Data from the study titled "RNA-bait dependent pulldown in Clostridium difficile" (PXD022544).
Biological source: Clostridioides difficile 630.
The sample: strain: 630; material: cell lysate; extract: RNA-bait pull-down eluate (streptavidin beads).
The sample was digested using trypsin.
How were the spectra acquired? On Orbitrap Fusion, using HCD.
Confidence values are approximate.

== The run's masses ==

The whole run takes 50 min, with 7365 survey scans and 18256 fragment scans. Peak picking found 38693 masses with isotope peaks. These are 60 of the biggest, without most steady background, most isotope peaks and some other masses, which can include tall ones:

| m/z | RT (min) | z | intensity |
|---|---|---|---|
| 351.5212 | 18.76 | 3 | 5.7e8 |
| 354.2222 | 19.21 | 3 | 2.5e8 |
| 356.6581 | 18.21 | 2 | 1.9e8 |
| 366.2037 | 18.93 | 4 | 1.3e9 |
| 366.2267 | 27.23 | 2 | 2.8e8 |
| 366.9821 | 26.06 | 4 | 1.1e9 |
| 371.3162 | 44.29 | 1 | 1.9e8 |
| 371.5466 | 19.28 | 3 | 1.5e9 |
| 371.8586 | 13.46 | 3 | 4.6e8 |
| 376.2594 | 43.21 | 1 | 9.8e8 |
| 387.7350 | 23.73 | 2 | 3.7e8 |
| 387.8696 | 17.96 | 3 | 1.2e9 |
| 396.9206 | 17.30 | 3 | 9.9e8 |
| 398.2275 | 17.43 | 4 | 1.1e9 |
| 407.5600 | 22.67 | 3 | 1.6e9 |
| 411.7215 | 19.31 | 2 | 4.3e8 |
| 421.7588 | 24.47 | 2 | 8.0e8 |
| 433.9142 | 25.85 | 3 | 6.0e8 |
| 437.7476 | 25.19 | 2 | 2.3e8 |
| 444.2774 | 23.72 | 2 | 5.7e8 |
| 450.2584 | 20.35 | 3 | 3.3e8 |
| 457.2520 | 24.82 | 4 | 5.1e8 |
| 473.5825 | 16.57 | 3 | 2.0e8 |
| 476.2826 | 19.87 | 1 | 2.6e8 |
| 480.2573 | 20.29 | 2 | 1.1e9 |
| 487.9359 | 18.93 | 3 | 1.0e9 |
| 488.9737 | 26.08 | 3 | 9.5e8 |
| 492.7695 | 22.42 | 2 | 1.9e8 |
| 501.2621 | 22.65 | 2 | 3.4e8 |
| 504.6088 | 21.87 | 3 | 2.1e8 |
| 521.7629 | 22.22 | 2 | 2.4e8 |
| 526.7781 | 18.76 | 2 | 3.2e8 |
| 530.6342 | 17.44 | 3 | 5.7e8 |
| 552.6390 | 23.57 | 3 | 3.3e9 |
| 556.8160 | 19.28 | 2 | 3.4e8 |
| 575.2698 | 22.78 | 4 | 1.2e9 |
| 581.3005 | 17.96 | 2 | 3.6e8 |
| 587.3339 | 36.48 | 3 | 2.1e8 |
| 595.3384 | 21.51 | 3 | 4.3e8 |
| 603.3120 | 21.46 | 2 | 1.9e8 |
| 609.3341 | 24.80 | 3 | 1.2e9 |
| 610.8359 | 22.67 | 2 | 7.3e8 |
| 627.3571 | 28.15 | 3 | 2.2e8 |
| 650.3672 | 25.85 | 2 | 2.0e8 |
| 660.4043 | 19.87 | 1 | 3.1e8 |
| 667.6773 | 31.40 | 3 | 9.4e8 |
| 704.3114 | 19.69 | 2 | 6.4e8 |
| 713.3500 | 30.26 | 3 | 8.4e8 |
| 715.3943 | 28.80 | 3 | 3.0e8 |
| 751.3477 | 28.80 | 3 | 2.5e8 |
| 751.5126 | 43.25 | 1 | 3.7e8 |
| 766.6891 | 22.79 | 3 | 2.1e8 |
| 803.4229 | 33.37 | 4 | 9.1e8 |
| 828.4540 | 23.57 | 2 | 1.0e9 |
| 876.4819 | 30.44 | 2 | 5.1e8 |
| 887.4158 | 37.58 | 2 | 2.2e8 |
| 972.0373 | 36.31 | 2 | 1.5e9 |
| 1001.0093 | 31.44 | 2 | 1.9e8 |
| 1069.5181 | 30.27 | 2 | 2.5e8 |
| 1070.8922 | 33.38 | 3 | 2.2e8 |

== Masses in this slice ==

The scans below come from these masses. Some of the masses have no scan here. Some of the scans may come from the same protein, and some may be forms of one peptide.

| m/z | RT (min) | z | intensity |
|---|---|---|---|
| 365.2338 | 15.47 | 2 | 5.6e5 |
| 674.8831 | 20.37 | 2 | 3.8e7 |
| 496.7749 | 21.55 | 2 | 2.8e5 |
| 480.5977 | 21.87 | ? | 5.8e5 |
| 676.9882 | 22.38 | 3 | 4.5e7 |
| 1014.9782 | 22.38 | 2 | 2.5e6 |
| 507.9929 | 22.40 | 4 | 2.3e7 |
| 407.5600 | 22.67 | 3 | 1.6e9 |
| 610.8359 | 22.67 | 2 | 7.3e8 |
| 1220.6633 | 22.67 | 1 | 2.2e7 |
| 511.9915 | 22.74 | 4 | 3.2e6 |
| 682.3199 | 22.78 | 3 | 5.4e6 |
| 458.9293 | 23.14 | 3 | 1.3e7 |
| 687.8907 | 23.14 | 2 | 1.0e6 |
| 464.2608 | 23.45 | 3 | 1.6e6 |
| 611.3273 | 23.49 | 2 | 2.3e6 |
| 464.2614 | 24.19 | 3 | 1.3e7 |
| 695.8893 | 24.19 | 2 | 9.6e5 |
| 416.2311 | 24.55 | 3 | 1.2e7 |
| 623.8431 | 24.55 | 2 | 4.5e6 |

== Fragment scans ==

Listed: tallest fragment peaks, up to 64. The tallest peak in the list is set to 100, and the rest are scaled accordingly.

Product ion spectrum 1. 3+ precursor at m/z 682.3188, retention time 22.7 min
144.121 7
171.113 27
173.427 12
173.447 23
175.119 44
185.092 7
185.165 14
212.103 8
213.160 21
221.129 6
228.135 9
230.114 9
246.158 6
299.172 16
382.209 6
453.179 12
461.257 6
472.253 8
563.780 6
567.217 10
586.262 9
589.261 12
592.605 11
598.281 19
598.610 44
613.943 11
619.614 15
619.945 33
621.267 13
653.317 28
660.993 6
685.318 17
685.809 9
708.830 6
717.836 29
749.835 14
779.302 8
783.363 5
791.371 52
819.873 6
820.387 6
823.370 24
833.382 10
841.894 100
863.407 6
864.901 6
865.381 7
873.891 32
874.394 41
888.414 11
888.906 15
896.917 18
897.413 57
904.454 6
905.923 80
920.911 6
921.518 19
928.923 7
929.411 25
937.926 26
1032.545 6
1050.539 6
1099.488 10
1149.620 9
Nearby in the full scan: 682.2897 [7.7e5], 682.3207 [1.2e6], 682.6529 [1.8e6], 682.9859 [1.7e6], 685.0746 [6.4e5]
Peptide: AVQTFEKLERM[Oxidation]ENM[Dioxidation]DR - high, 85%; alternatively anything else - very low, 15%
Assignments: y13-CH4SO 2+ = 841.89, y14-CH4SO 2+ = 905.92, y12-CH4SO 2+ = 791.37, y1 = 175.12, y13 2+ isotope = 874.39, y13 2+ = 873.89, y11-CH4SO 2+ = 717.84, y10-CH4SO 2+ = 653.32, b2 = 171.11, y14 2+ = 937.93, y14-NH3 2+ = 929.41, y12 2+ = 823.37, y10 2+ = 685.32, b3 = 299.17, y11 2+ = 749.84, y9 2+ = 621.27, y3 = 453.18, y4 = 567.22, y6-CH4SO = 779.30, y14-H2O 2+ = 928.92, y13-NH3 2+ = 865.38, b4-H2O = 382.21

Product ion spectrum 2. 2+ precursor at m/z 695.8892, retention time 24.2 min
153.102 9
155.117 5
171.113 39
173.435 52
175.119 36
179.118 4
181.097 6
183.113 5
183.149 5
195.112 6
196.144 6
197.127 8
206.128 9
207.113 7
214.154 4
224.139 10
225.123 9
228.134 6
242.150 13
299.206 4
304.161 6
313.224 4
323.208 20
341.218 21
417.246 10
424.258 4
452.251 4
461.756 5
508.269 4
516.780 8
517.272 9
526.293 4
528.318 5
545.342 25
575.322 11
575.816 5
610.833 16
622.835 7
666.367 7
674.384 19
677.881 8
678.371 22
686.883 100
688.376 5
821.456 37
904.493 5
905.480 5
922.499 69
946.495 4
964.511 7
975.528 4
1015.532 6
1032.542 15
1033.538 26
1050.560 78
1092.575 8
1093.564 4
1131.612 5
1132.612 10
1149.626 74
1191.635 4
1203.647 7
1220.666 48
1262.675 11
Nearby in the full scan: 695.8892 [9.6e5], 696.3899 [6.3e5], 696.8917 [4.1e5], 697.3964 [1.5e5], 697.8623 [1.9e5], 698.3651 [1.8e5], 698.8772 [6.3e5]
Peptide: [Acetyl]-KAVQTFEKLER - high, 90%
Assignments: precursor-H2O 2+ = 686.88, y8 = 1050.56, y9 = 1149.63, y7 = 922.50, y10 = 1220.67, b1 = 171.11, y6 = 821.46, y1 = 175.12, y8-NH3 = 1033.54, y4 = 545.34, b3 = 341.22, b3-H2O = 323.21, y5 = 674.38, y10 2+ = 610.83, y8-H2O = 1032.54, b2 = 242.15, y9 2+ = 575.32, y3 = 417.25, b2-H2O = 224.14, y9-NH3 = 1132.61, b2-NH3 = 225.12, y8-NH3 2+ = 517.27, y8-H2O 2+ = 516.78, y10-NH3 = 1203.65, y2 = 304.16, int. VQ = 228.13, y7-H2O = 904.49, y7 2+ = 461.76, y7-NH3 = 905.48, y9-H2O = 1131.61, y4-NH3 = 528.32, a2 = 214.15, a3 = 313.22, b4-NH3 = 452.25

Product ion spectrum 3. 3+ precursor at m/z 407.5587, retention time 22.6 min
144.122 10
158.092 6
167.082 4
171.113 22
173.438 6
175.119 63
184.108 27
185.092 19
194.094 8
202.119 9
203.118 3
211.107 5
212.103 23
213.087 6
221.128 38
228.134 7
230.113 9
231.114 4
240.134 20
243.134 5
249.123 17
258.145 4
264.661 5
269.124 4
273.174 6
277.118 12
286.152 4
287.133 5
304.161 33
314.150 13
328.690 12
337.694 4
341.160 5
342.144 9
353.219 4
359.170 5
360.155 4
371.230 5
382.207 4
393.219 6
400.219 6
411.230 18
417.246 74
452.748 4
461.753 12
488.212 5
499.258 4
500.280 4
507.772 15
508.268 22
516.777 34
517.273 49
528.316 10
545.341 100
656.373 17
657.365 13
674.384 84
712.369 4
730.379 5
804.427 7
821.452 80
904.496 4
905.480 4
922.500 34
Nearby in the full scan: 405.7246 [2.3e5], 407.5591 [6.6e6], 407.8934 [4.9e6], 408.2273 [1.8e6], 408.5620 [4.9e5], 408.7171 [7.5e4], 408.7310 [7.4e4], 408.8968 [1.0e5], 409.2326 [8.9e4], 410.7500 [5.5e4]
Against scan 2, the neutral mass is about 170.11 Da lighter. Recurring here: scan 2's y1, y2, y3, y4, y5, y6, y7 and y7 2+. Moved by the same mass: scan 2's b3 to 171.11 (b2 here).
Peptide: AVQTFEKLER - very high, 99%
Assignments: y4 = 545.34, y5 = 674.38, y6 = 821.45, y3 = 417.25, y1 = 175.12, y8-NH3 2+ = 517.27, int. TF-CO = 221.13, y7 = 922.50, y8-H2O 2+ = 516.78, y2 = 304.16, int. QT-H2O = 212.10, b2 = 171.11, int. EK-H2O = 240.13, y6 2+ = 411.23, int. TF = 249.12, y5-H2O = 656.37, y5-H2O 2+ = 328.69, y7 2+ = 461.75, int. FE = 277.12, y4-NH3 = 528.32, int. QT = 230.11, int. QT-CO = 202.12, b7 = 804.43, int. VQ = 228.13, b4 = 400.22, y4 2+ = 273.17, y1-NH3 = 158.09, int. EKL = 371.23, y4-NH3 2+ = 264.66, y2-NH3 = 287.13, int. LE = 243.13, int. EKL-H2O = 353.22, int. EK = 258.15, y2-H2O = 286.15, y7-H2O 2+ = 452.75, y7-H2O = 904.50, b4-H2O = 382.21, y7-NH3 = 905.48, y5 2+ = 337.69, int. TF-H2O = 231.11

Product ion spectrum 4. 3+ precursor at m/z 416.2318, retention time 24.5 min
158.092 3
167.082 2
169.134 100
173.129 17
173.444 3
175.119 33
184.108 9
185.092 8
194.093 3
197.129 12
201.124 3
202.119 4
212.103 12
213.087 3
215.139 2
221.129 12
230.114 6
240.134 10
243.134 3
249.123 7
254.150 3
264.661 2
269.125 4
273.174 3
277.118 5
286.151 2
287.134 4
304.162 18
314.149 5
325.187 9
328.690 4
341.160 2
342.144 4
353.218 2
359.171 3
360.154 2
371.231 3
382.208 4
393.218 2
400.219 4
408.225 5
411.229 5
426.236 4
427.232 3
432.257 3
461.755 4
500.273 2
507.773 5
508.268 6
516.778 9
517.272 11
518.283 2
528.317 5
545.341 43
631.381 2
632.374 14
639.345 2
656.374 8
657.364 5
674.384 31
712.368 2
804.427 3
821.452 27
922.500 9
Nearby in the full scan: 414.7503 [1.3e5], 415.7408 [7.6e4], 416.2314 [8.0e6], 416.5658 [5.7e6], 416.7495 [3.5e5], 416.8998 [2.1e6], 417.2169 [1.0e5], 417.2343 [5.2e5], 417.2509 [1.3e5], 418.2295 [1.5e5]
Against scan 3, this peptide measures about 26.02 Da heavier. Shared peaks include scan 3's y2, y4, y4 2+, y5, y6, y6 2+, y7 and y7 2+. Shifted by that mass: scan 3's b2 to 197.13, b4 to 426.24.
Peptide: [Delta:H(2)C(2)]-AVQTFEKLER - high, 85%; alternatively anything else - very low, 15%
Assignments: a2 = 169.13, y4 = 545.34, y1 = 175.12, y5 = 674.38, y6 = 821.45, y2 = 304.16, int. QT-H2O = 212.10, b2 = 197.13, int. TF-CO = 221.13, y8-NH3 2+ = 517.27, y7 = 922.50, b3 = 325.19, y8-H2O 2+ = 516.78, y5-H2O = 656.37, int. TF = 249.12, int. QT = 230.11, b4-H2O = 408.23, int. FE = 277.12, y4-NH3 = 528.32, y6 2+ = 411.23, y5-H2O 2+ = 328.69, y2-NH3 = 287.13, y3-NH3 = 400.22, b4 = 426.24, int. QT-CO = 202.12, y7 2+ = 461.76, y1-NH3 = 158.09, int. LE = 243.13, int. EKL = 371.23, y4 2+ = 273.17, y6-NH3 = 804.43, y4-NH3 2+ = 264.66, int. LE-CO = 215.14, int. EKL-H2O = 353.22, y2-H2O = 286.15, int. EKLE = 500.27

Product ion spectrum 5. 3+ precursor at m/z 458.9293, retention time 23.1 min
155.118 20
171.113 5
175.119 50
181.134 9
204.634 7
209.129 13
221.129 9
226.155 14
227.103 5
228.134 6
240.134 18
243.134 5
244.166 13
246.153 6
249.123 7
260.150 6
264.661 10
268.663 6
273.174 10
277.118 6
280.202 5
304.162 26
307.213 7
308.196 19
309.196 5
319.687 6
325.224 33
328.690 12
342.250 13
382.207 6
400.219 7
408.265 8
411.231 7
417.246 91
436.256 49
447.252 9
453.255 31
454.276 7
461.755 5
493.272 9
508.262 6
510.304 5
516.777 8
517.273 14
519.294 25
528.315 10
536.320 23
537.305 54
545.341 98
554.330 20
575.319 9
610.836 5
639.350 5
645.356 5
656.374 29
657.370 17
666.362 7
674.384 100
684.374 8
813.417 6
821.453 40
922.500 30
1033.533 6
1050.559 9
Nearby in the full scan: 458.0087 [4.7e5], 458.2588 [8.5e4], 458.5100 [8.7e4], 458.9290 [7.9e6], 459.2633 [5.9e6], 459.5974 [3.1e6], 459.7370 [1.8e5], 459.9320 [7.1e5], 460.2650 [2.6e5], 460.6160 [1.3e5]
Compared with scan 4, this peptide measures about 128.09 Da heavier. Recurring here: that scan's y2, y4, y4 2+, y5, y6, y6 2+, y7 and y7 2+. Moved by the same mass: scan 4's b2 to 325.22 (b3 here), b4 to 554.33 (b5 here).
Peptide: [Delta:H(2)C(2)]-KAVQTFEKLER - high, 90%
Assignments: y5 = 674.38, y4 = 545.34, y3 = 417.25, b5-NH3 = 537.31, y1 = 175.12, b4-NH3 = 436.26, y6 = 821.45, b3 = 325.22, precursor-NH3 3+ = 453.26, y7 = 922.50, y5-H2O = 656.37, y2 = 304.16, b1 = 155.12, b5 = 554.33, b3-NH3 = 308.20, y8-NH3 2+ = 517.27, b2 = 226.16, y3 2+ = 209.13, y5-H2O 2+ = 328.69, y4 2+ = 273.17, y4-NH3 2+ = 264.66, y4-NH3 = 528.32, y9 2+ = 575.32, int. TF-CO = 221.13, y8 = 1050.56, b6-NH3 = 684.37, y8-H2O 2+ = 516.78, y6 2+ = 411.23, y3-NH3 = 400.22, b3-H2O = 307.21, int. TF = 249.12, b7-NH3 = 813.42, y8-NH3 = 1033.53, int. FE = 277.12, int. VQ = 228.13, b5-H2O 2+ = 268.66, int. AV = 171.11, y10 2+ = 610.84, y7 2+ = 461.76, int. LE = 243.13

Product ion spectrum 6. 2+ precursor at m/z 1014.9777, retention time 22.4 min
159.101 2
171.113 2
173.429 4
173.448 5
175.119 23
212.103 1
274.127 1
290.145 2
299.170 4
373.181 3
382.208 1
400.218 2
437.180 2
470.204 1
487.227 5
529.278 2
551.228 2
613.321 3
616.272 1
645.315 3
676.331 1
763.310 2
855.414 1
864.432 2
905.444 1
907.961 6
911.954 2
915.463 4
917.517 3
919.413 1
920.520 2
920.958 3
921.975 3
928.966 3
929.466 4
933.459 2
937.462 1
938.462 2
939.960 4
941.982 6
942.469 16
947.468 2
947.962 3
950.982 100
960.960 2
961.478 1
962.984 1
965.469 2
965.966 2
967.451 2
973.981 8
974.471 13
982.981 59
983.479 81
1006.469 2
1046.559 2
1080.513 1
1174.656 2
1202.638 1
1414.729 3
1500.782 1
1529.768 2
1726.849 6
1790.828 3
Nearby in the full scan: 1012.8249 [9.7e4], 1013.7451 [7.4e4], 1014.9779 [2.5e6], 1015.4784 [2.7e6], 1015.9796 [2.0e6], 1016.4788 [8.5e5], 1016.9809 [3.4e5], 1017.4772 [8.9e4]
Against scan 1, this peptide measures about 15.99 Da lighter. Recurring here: scan 1's b2, b3 and y1. Shifted by that mass: that scan's y3 to 437.18, y4 to 551.23.
Peptide: AVQTFEKLERM[Oxidation]ENM[Oxidation]DR - high, 90%
Assignments: precursor-CH4SO 2+ isotope = 983.48, precursor-CH4SO 2+ = 982.98, y1 = 175.12, y4-CH4SO = 487.23, b3 = 299.17, y3-CH4SO = 373.18, b12-CH4SO = 1414.73, b8 = 917.52, b15-CH4SO = 1790.83, b4 = 400.22, b9 = 1046.56, y2 = 290.15, precursor-NH3 2+ = 1006.47, y3 = 437.18, y4 = 551.23, b5-H2O = 529.28, a10 = 1174.66, b2 = 171.11, b10 = 1202.64, b6 = 676.33, b15-NH3 2+ = 919.41, b4-H2O = 382.21, y5-CH4SO = 616.27

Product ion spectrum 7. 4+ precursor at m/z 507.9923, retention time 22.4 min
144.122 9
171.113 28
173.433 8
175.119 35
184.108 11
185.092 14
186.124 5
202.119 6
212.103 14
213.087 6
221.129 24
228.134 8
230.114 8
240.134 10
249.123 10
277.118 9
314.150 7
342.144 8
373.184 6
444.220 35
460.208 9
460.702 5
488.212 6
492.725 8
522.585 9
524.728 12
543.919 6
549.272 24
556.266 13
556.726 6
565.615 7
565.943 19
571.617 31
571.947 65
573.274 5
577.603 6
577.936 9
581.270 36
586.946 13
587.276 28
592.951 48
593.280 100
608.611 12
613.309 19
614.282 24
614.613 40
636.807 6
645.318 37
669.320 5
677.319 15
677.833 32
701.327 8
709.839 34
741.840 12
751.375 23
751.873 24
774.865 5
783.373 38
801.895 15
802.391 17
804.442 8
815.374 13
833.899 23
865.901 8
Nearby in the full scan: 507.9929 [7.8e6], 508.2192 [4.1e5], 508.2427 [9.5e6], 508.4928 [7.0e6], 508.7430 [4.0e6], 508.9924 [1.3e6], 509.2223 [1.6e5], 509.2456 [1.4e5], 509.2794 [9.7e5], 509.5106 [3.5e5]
Compared with scan 1, the neutral mass is about 15.99 Da lighter. The peaks in common include that scan's b2 and y1. Moved by the same mass, divided by the ion's charge: that scan's y10 2+ to 677.32, y11 2+ to 741.84, y12 2+ to 815.37, y13 2+ to 865.90.
Peptide: AVQTFEKLERM[Oxidation]ENM[Oxidation]DR - high, 90%
Assignments: y12-CH4SO 2+ = 783.37, y10-CH4SO 2+ = 645.32, y1 = 175.12, y11-CH4SO 2+ = 709.84, b2 = 171.11, y13-CH4SO 2+ = 833.90, y10 2+ = 677.32, y12 2+ = 815.37, y8-CH4SO 2+ = 524.73, y11 2+ = 741.84, y13 3+ isotope = 577.94, y13 2+ = 865.90, y8 2+ = 556.73, y12 3+ = 543.92, y3-CH4SO = 373.18, y13 3+ = 577.60

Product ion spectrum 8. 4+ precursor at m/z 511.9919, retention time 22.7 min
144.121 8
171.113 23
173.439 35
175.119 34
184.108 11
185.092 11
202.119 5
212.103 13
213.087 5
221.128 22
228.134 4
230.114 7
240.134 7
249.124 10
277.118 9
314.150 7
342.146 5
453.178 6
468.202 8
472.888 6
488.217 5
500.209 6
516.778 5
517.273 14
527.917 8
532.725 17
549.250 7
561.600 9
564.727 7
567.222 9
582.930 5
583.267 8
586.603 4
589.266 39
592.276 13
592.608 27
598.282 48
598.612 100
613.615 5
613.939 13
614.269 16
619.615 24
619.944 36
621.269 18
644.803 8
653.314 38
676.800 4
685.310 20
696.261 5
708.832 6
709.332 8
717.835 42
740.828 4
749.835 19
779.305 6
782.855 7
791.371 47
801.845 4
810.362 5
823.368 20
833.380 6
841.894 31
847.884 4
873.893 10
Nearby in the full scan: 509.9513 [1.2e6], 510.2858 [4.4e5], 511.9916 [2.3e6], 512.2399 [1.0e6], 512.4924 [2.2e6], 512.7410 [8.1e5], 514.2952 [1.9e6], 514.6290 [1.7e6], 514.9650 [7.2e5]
The same neutral mass as scan 1, in a different charge state and at about the same time. Shared peaks include scan 1's y1, y3, y4, y9 2+, y10 2+, y11 2+, y12 2+ and y13 2+.
Peptide: AVQTFEKLERM[Oxidation]ENM[Dioxidation]DR - high, 90%
Assignments: y12-CH4SO 2+ = 791.37, y11-CH4SO 2+ = 717.84, y9-CH4SO 2+ = 589.27, y10-CH4SO 2+ = 653.31, y1 = 175.12, y13-CH4SO 2+ = 841.89, b2 = 171.11, y12 2+ = 823.37, y10 2+ = 685.31, y11 2+ = 749.84, y9 2+ = 621.27, y8-CH4SO 2+ = 532.73, y13 2+ = 873.89, y4 = 567.22, y7-CH4SO 2+ = 468.20, y13 3+ isotope = 583.27, y12 3+ = 549.25, y8 2+ = 564.73, y7 2+ = 500.21, y3 = 453.18, y13 3+ = 582.93, y5 = 696.26, y11-H2O 2+ = 740.83, y10-NH3 2+ = 676.80

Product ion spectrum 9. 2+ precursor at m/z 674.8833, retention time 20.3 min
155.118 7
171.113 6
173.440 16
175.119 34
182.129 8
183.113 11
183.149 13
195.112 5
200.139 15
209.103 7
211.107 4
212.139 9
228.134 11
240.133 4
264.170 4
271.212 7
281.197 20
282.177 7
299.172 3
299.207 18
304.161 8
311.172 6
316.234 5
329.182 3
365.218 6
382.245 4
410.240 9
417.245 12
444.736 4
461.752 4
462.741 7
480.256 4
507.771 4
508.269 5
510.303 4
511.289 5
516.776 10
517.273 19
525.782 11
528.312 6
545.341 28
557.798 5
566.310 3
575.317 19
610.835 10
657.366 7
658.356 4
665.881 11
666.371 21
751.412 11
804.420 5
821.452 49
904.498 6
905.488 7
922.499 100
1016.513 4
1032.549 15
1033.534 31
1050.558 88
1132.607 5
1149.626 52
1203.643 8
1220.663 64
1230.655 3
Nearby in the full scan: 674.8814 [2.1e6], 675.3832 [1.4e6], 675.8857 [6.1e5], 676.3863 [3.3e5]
Relative to scan 5, the neutral mass is about 26.01 Da lighter. The peaks in common include that scan's y3, y4, y6, y7, y7 2+, y8, y9 2+ and y10 2+. Moved by the same mass: that scan's b2 to 200.14, b3 to 299.21, b5 to 528.31.
Peptide: KAVQTFEKLER - very high, 99%
Assignments: y7 = 922.50, y8 = 1050.56, y10 = 1220.66, y9 = 1149.63, y6 = 821.45, y1 = 175.12, y8-NH3 = 1033.53, y4 = 545.34, precursor-NH3 2+ = 666.37, b3-H2O = 281.20, y9 2+ = 575.32, y8-NH3 2+ = 517.27, b3 = 299.21, y8-H2O = 1032.55, b2 = 200.14, y3 = 417.25, precursor-H2O 2+ = 665.88, int. VQ = 228.13, y8 2+ = 525.78, b2-NH3 = 183.11, y8-H2O 2+ = 516.78, y10 2+ = 610.84, b4-NH3 = 410.24, y10-NH3 = 1203.64, b2-H2O = 182.13, y2 = 304.16, a3 = 271.21, b6-H2O = 657.37, b5 = 528.31, int. AV = 171.11, b7 = 804.42, y9-NH3 = 1132.61, b5-NH3 = 511.29, y7 2+ = 461.75, b5-H2O = 510.30, b6-NH3 = 658.36, y9-H2O 2+ = 566.31, y5-NH3 2+ = 329.18, int. AVQ = 299.17

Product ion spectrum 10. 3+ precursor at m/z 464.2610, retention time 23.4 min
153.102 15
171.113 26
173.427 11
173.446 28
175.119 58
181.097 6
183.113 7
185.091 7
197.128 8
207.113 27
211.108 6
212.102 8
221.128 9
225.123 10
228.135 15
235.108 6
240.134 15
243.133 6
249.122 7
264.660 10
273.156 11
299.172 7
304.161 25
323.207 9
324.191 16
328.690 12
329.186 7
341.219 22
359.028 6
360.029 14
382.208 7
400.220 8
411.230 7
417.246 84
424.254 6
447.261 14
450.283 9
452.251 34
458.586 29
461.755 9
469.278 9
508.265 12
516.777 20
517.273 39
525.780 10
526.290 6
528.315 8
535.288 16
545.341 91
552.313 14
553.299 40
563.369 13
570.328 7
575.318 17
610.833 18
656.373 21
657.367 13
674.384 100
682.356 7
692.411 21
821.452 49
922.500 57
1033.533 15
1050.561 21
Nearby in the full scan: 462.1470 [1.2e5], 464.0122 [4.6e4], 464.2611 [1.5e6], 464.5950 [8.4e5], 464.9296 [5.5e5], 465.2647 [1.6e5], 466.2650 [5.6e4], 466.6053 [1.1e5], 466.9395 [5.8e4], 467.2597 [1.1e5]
The same neutral mass as scan 2, in a different charge state. Recurring here: scan 2's y4, y5, y6, y7, y7 2+, y8, y9 2+ and y10 2+.
Peptide: [Acetyl]-KAVQTFEKLER - high, 90%
Assignments: y5 = 674.38, y4 = 545.34, y3 = 417.25, y1 = 175.12, y7 = 922.50, y6 = 821.45, b5-NH3 = 553.30, y8-NH3 2+ = 517.27, b4-NH3 = 452.25, precursor-NH3 3+ = 458.59, b1 = 171.11, y2 = 304.16, b3 = 341.22, y5-H2O = 656.37, y8 = 1050.56, y8-H2O 2+ = 516.78, y10 2+ = 610.83, y9 2+ = 575.32, b3-NH3 = 324.19, y8-NH3 = 1033.53, int. VQ = 228.14, b5-H2O = 552.31, y5-H2O 2+ = 328.69, y4-NH3 2+ = 264.66, y8 2+ = 525.78, b2-NH3 = 225.12, b3-H2O = 323.21, b4 = 469.28, int. TF-CO = 221.13, y7 2+ = 461.76, y4-NH3 = 528.32, y3-NH3 = 400.22, y6 2+ = 411.23, y5-NH3 2+ = 329.19, int. TF = 249.12, b5 = 570.33, int. AVQ = 299.17, int. LE = 243.13

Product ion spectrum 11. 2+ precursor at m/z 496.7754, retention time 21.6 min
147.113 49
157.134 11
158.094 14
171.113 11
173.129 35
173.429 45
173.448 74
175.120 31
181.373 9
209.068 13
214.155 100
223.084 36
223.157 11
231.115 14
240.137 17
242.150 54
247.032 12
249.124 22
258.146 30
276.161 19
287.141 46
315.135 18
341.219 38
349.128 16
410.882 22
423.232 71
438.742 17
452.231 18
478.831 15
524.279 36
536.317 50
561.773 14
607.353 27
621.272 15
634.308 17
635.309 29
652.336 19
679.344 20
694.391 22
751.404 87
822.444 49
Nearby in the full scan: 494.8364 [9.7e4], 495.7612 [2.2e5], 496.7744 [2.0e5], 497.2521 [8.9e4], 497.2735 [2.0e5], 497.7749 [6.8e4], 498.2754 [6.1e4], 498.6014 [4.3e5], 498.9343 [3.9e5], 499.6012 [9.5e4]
Against scan 10, the neutral mass is about 398.22 Da lighter. Recurring here: that scan's b1 and b3. Shifted by that mass: that scan's y4 to 147.11 (y1 here), y5 to 276.16 (y2 here), y6 to 423.23 (y3 here), y7 to 524.28 (y4 here), y8 to 652.34 (y5 here).
Peptide: [Acetyl]-KAVQTFEK - moderate, 75%; alternatively K[Acetyl]AVQTFEK - very low, 15%
Localization is not certain.
Assignments for the first candidate: a2 = 214.16, y6 = 751.40, y3 = 423.23, b2 = 242.15, y1 = 147.11, y7 = 822.44, b3 = 341.22, y4 = 524.28, y2-H2O = 258.15, y5-NH3 = 635.31, int. TF = 249.12, y5 = 652.34, y2 = 276.16, int. TF-H2O = 231.12, b1 = 171.11

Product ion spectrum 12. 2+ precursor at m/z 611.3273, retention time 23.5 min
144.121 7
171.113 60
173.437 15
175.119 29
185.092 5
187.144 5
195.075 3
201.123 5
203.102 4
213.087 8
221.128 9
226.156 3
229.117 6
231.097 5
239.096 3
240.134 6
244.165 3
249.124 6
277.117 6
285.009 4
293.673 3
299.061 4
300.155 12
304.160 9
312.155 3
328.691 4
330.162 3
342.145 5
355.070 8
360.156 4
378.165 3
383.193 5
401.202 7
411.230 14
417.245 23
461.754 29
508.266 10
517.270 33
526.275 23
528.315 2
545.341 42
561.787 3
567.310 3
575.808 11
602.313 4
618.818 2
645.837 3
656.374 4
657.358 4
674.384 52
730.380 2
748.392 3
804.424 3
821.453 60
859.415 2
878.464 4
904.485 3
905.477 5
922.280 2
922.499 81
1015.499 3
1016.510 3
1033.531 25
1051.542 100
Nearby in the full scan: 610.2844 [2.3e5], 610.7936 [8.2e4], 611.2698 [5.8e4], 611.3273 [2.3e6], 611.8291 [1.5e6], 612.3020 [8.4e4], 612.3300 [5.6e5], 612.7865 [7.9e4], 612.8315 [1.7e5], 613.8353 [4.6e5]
Relative to scan 3, this peptide measures about 0.99 Da heavier. Recurring here: scan 3's y2, y3, y4, y5, y6, y6 2+, y7 and y7 2+. Shifted by that mass: that scan's b4 to 401.20.
Peptide: AVQ[Deamidated]TFEKLER - very high, 99%
Assignments: y8 = 1051.54, y7 = 922.50, y6 = 821.45, b2 = 171.11, y5 = 674.38, y4 = 545.34, y8-H2O 2+ = 517.27, y1 = 175.12, y7 2+ = 461.75, y8-H2O = 1033.53, y3 = 417.25, y8 2+ = 526.28, y6 2+ = 411.23, b3 = 300.16, y9 2+ = 575.81, y2 = 304.16, int. TF-CO = 221.13, int. Q[Deamidated]T-H2O = 213.09, b4 = 401.20, int. FE = 277.12, int. TF = 249.12, int. VQ[Deamidated] = 229.12, y7-NH3 = 905.48, int. VQ[Deamidated]-CO = 201.12, int. Q[Deamidated]T = 231.10, b4-H2O = 383.19, y5-H2O = 656.37, y5-H2O 2+ = 328.69, y5-NH3 = 657.36, int. Q[Deamidated]TF-H2O = 360.16, int. Q[Deamidated]T-CO = 203.10, y6-NH3 = 804.42, y7-H2O = 904.49, int. Q[Deamidated]TF = 378.17, y4-NH3 = 528.32

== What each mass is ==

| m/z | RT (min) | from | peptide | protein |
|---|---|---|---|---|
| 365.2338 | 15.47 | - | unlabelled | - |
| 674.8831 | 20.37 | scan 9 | KAVQTFEKLER | pnp |
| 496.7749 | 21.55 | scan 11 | [Acetyl]-KAVQTFEK (site uncertain) | pnp |
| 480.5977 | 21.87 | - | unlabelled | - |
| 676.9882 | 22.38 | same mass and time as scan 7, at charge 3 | AVQTFEKLERM[Oxidation]ENM[Oxidation]DR | pnp |
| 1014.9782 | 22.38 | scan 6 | AVQTFEKLERM[Oxidation]ENM[Oxidation]DR | pnp |
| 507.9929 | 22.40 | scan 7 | AVQTFEKLERM[Oxidation]ENM[Oxidation]DR | pnp |
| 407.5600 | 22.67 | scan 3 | AVQTFEKLER | pnp |
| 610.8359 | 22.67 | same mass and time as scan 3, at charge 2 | AVQTFEKLER | pnp |
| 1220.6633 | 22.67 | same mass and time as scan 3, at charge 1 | AVQTFEKLER | pnp |
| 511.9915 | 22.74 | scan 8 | AVQTFEKLERM[Oxidation]ENM[Dioxidation]DR | pnp |
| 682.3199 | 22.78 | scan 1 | AVQTFEKLERM[Oxidation]ENM[Dioxidation]DR | pnp |
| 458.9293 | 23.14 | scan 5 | [Delta:H(2)C(2)]-KAVQTFEKLER | pnp |
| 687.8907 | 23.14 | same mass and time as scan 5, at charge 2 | [Delta:H(2)C(2)]-KAVQTFEKLER | pnp |
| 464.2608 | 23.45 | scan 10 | [Acetyl]-KAVQTFEKLER | pnp |
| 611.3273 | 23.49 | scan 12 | AVQ[Deamidated]TFEKLER | pnp |
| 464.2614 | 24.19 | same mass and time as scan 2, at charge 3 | [Acetyl]-KAVQTFEKLER | pnp |
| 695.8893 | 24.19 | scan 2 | [Acetyl]-KAVQTFEKLER | pnp |
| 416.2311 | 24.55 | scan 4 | [Delta:H(2)C(2)]-AVQTFEKLER | pnp |
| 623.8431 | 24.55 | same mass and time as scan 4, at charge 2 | [Delta:H(2)C(2)]-AVQTFEKLER | pnp |

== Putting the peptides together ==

- Scans 1, 2, 3, 4, 5, 6, 7, 8, 9, 10, 11 and 12: 4 peptides of Polyribonucleotide nucleotidyltransferase (pnp, Q18BI4). These scans cover residues 256-272 of its 703 residues.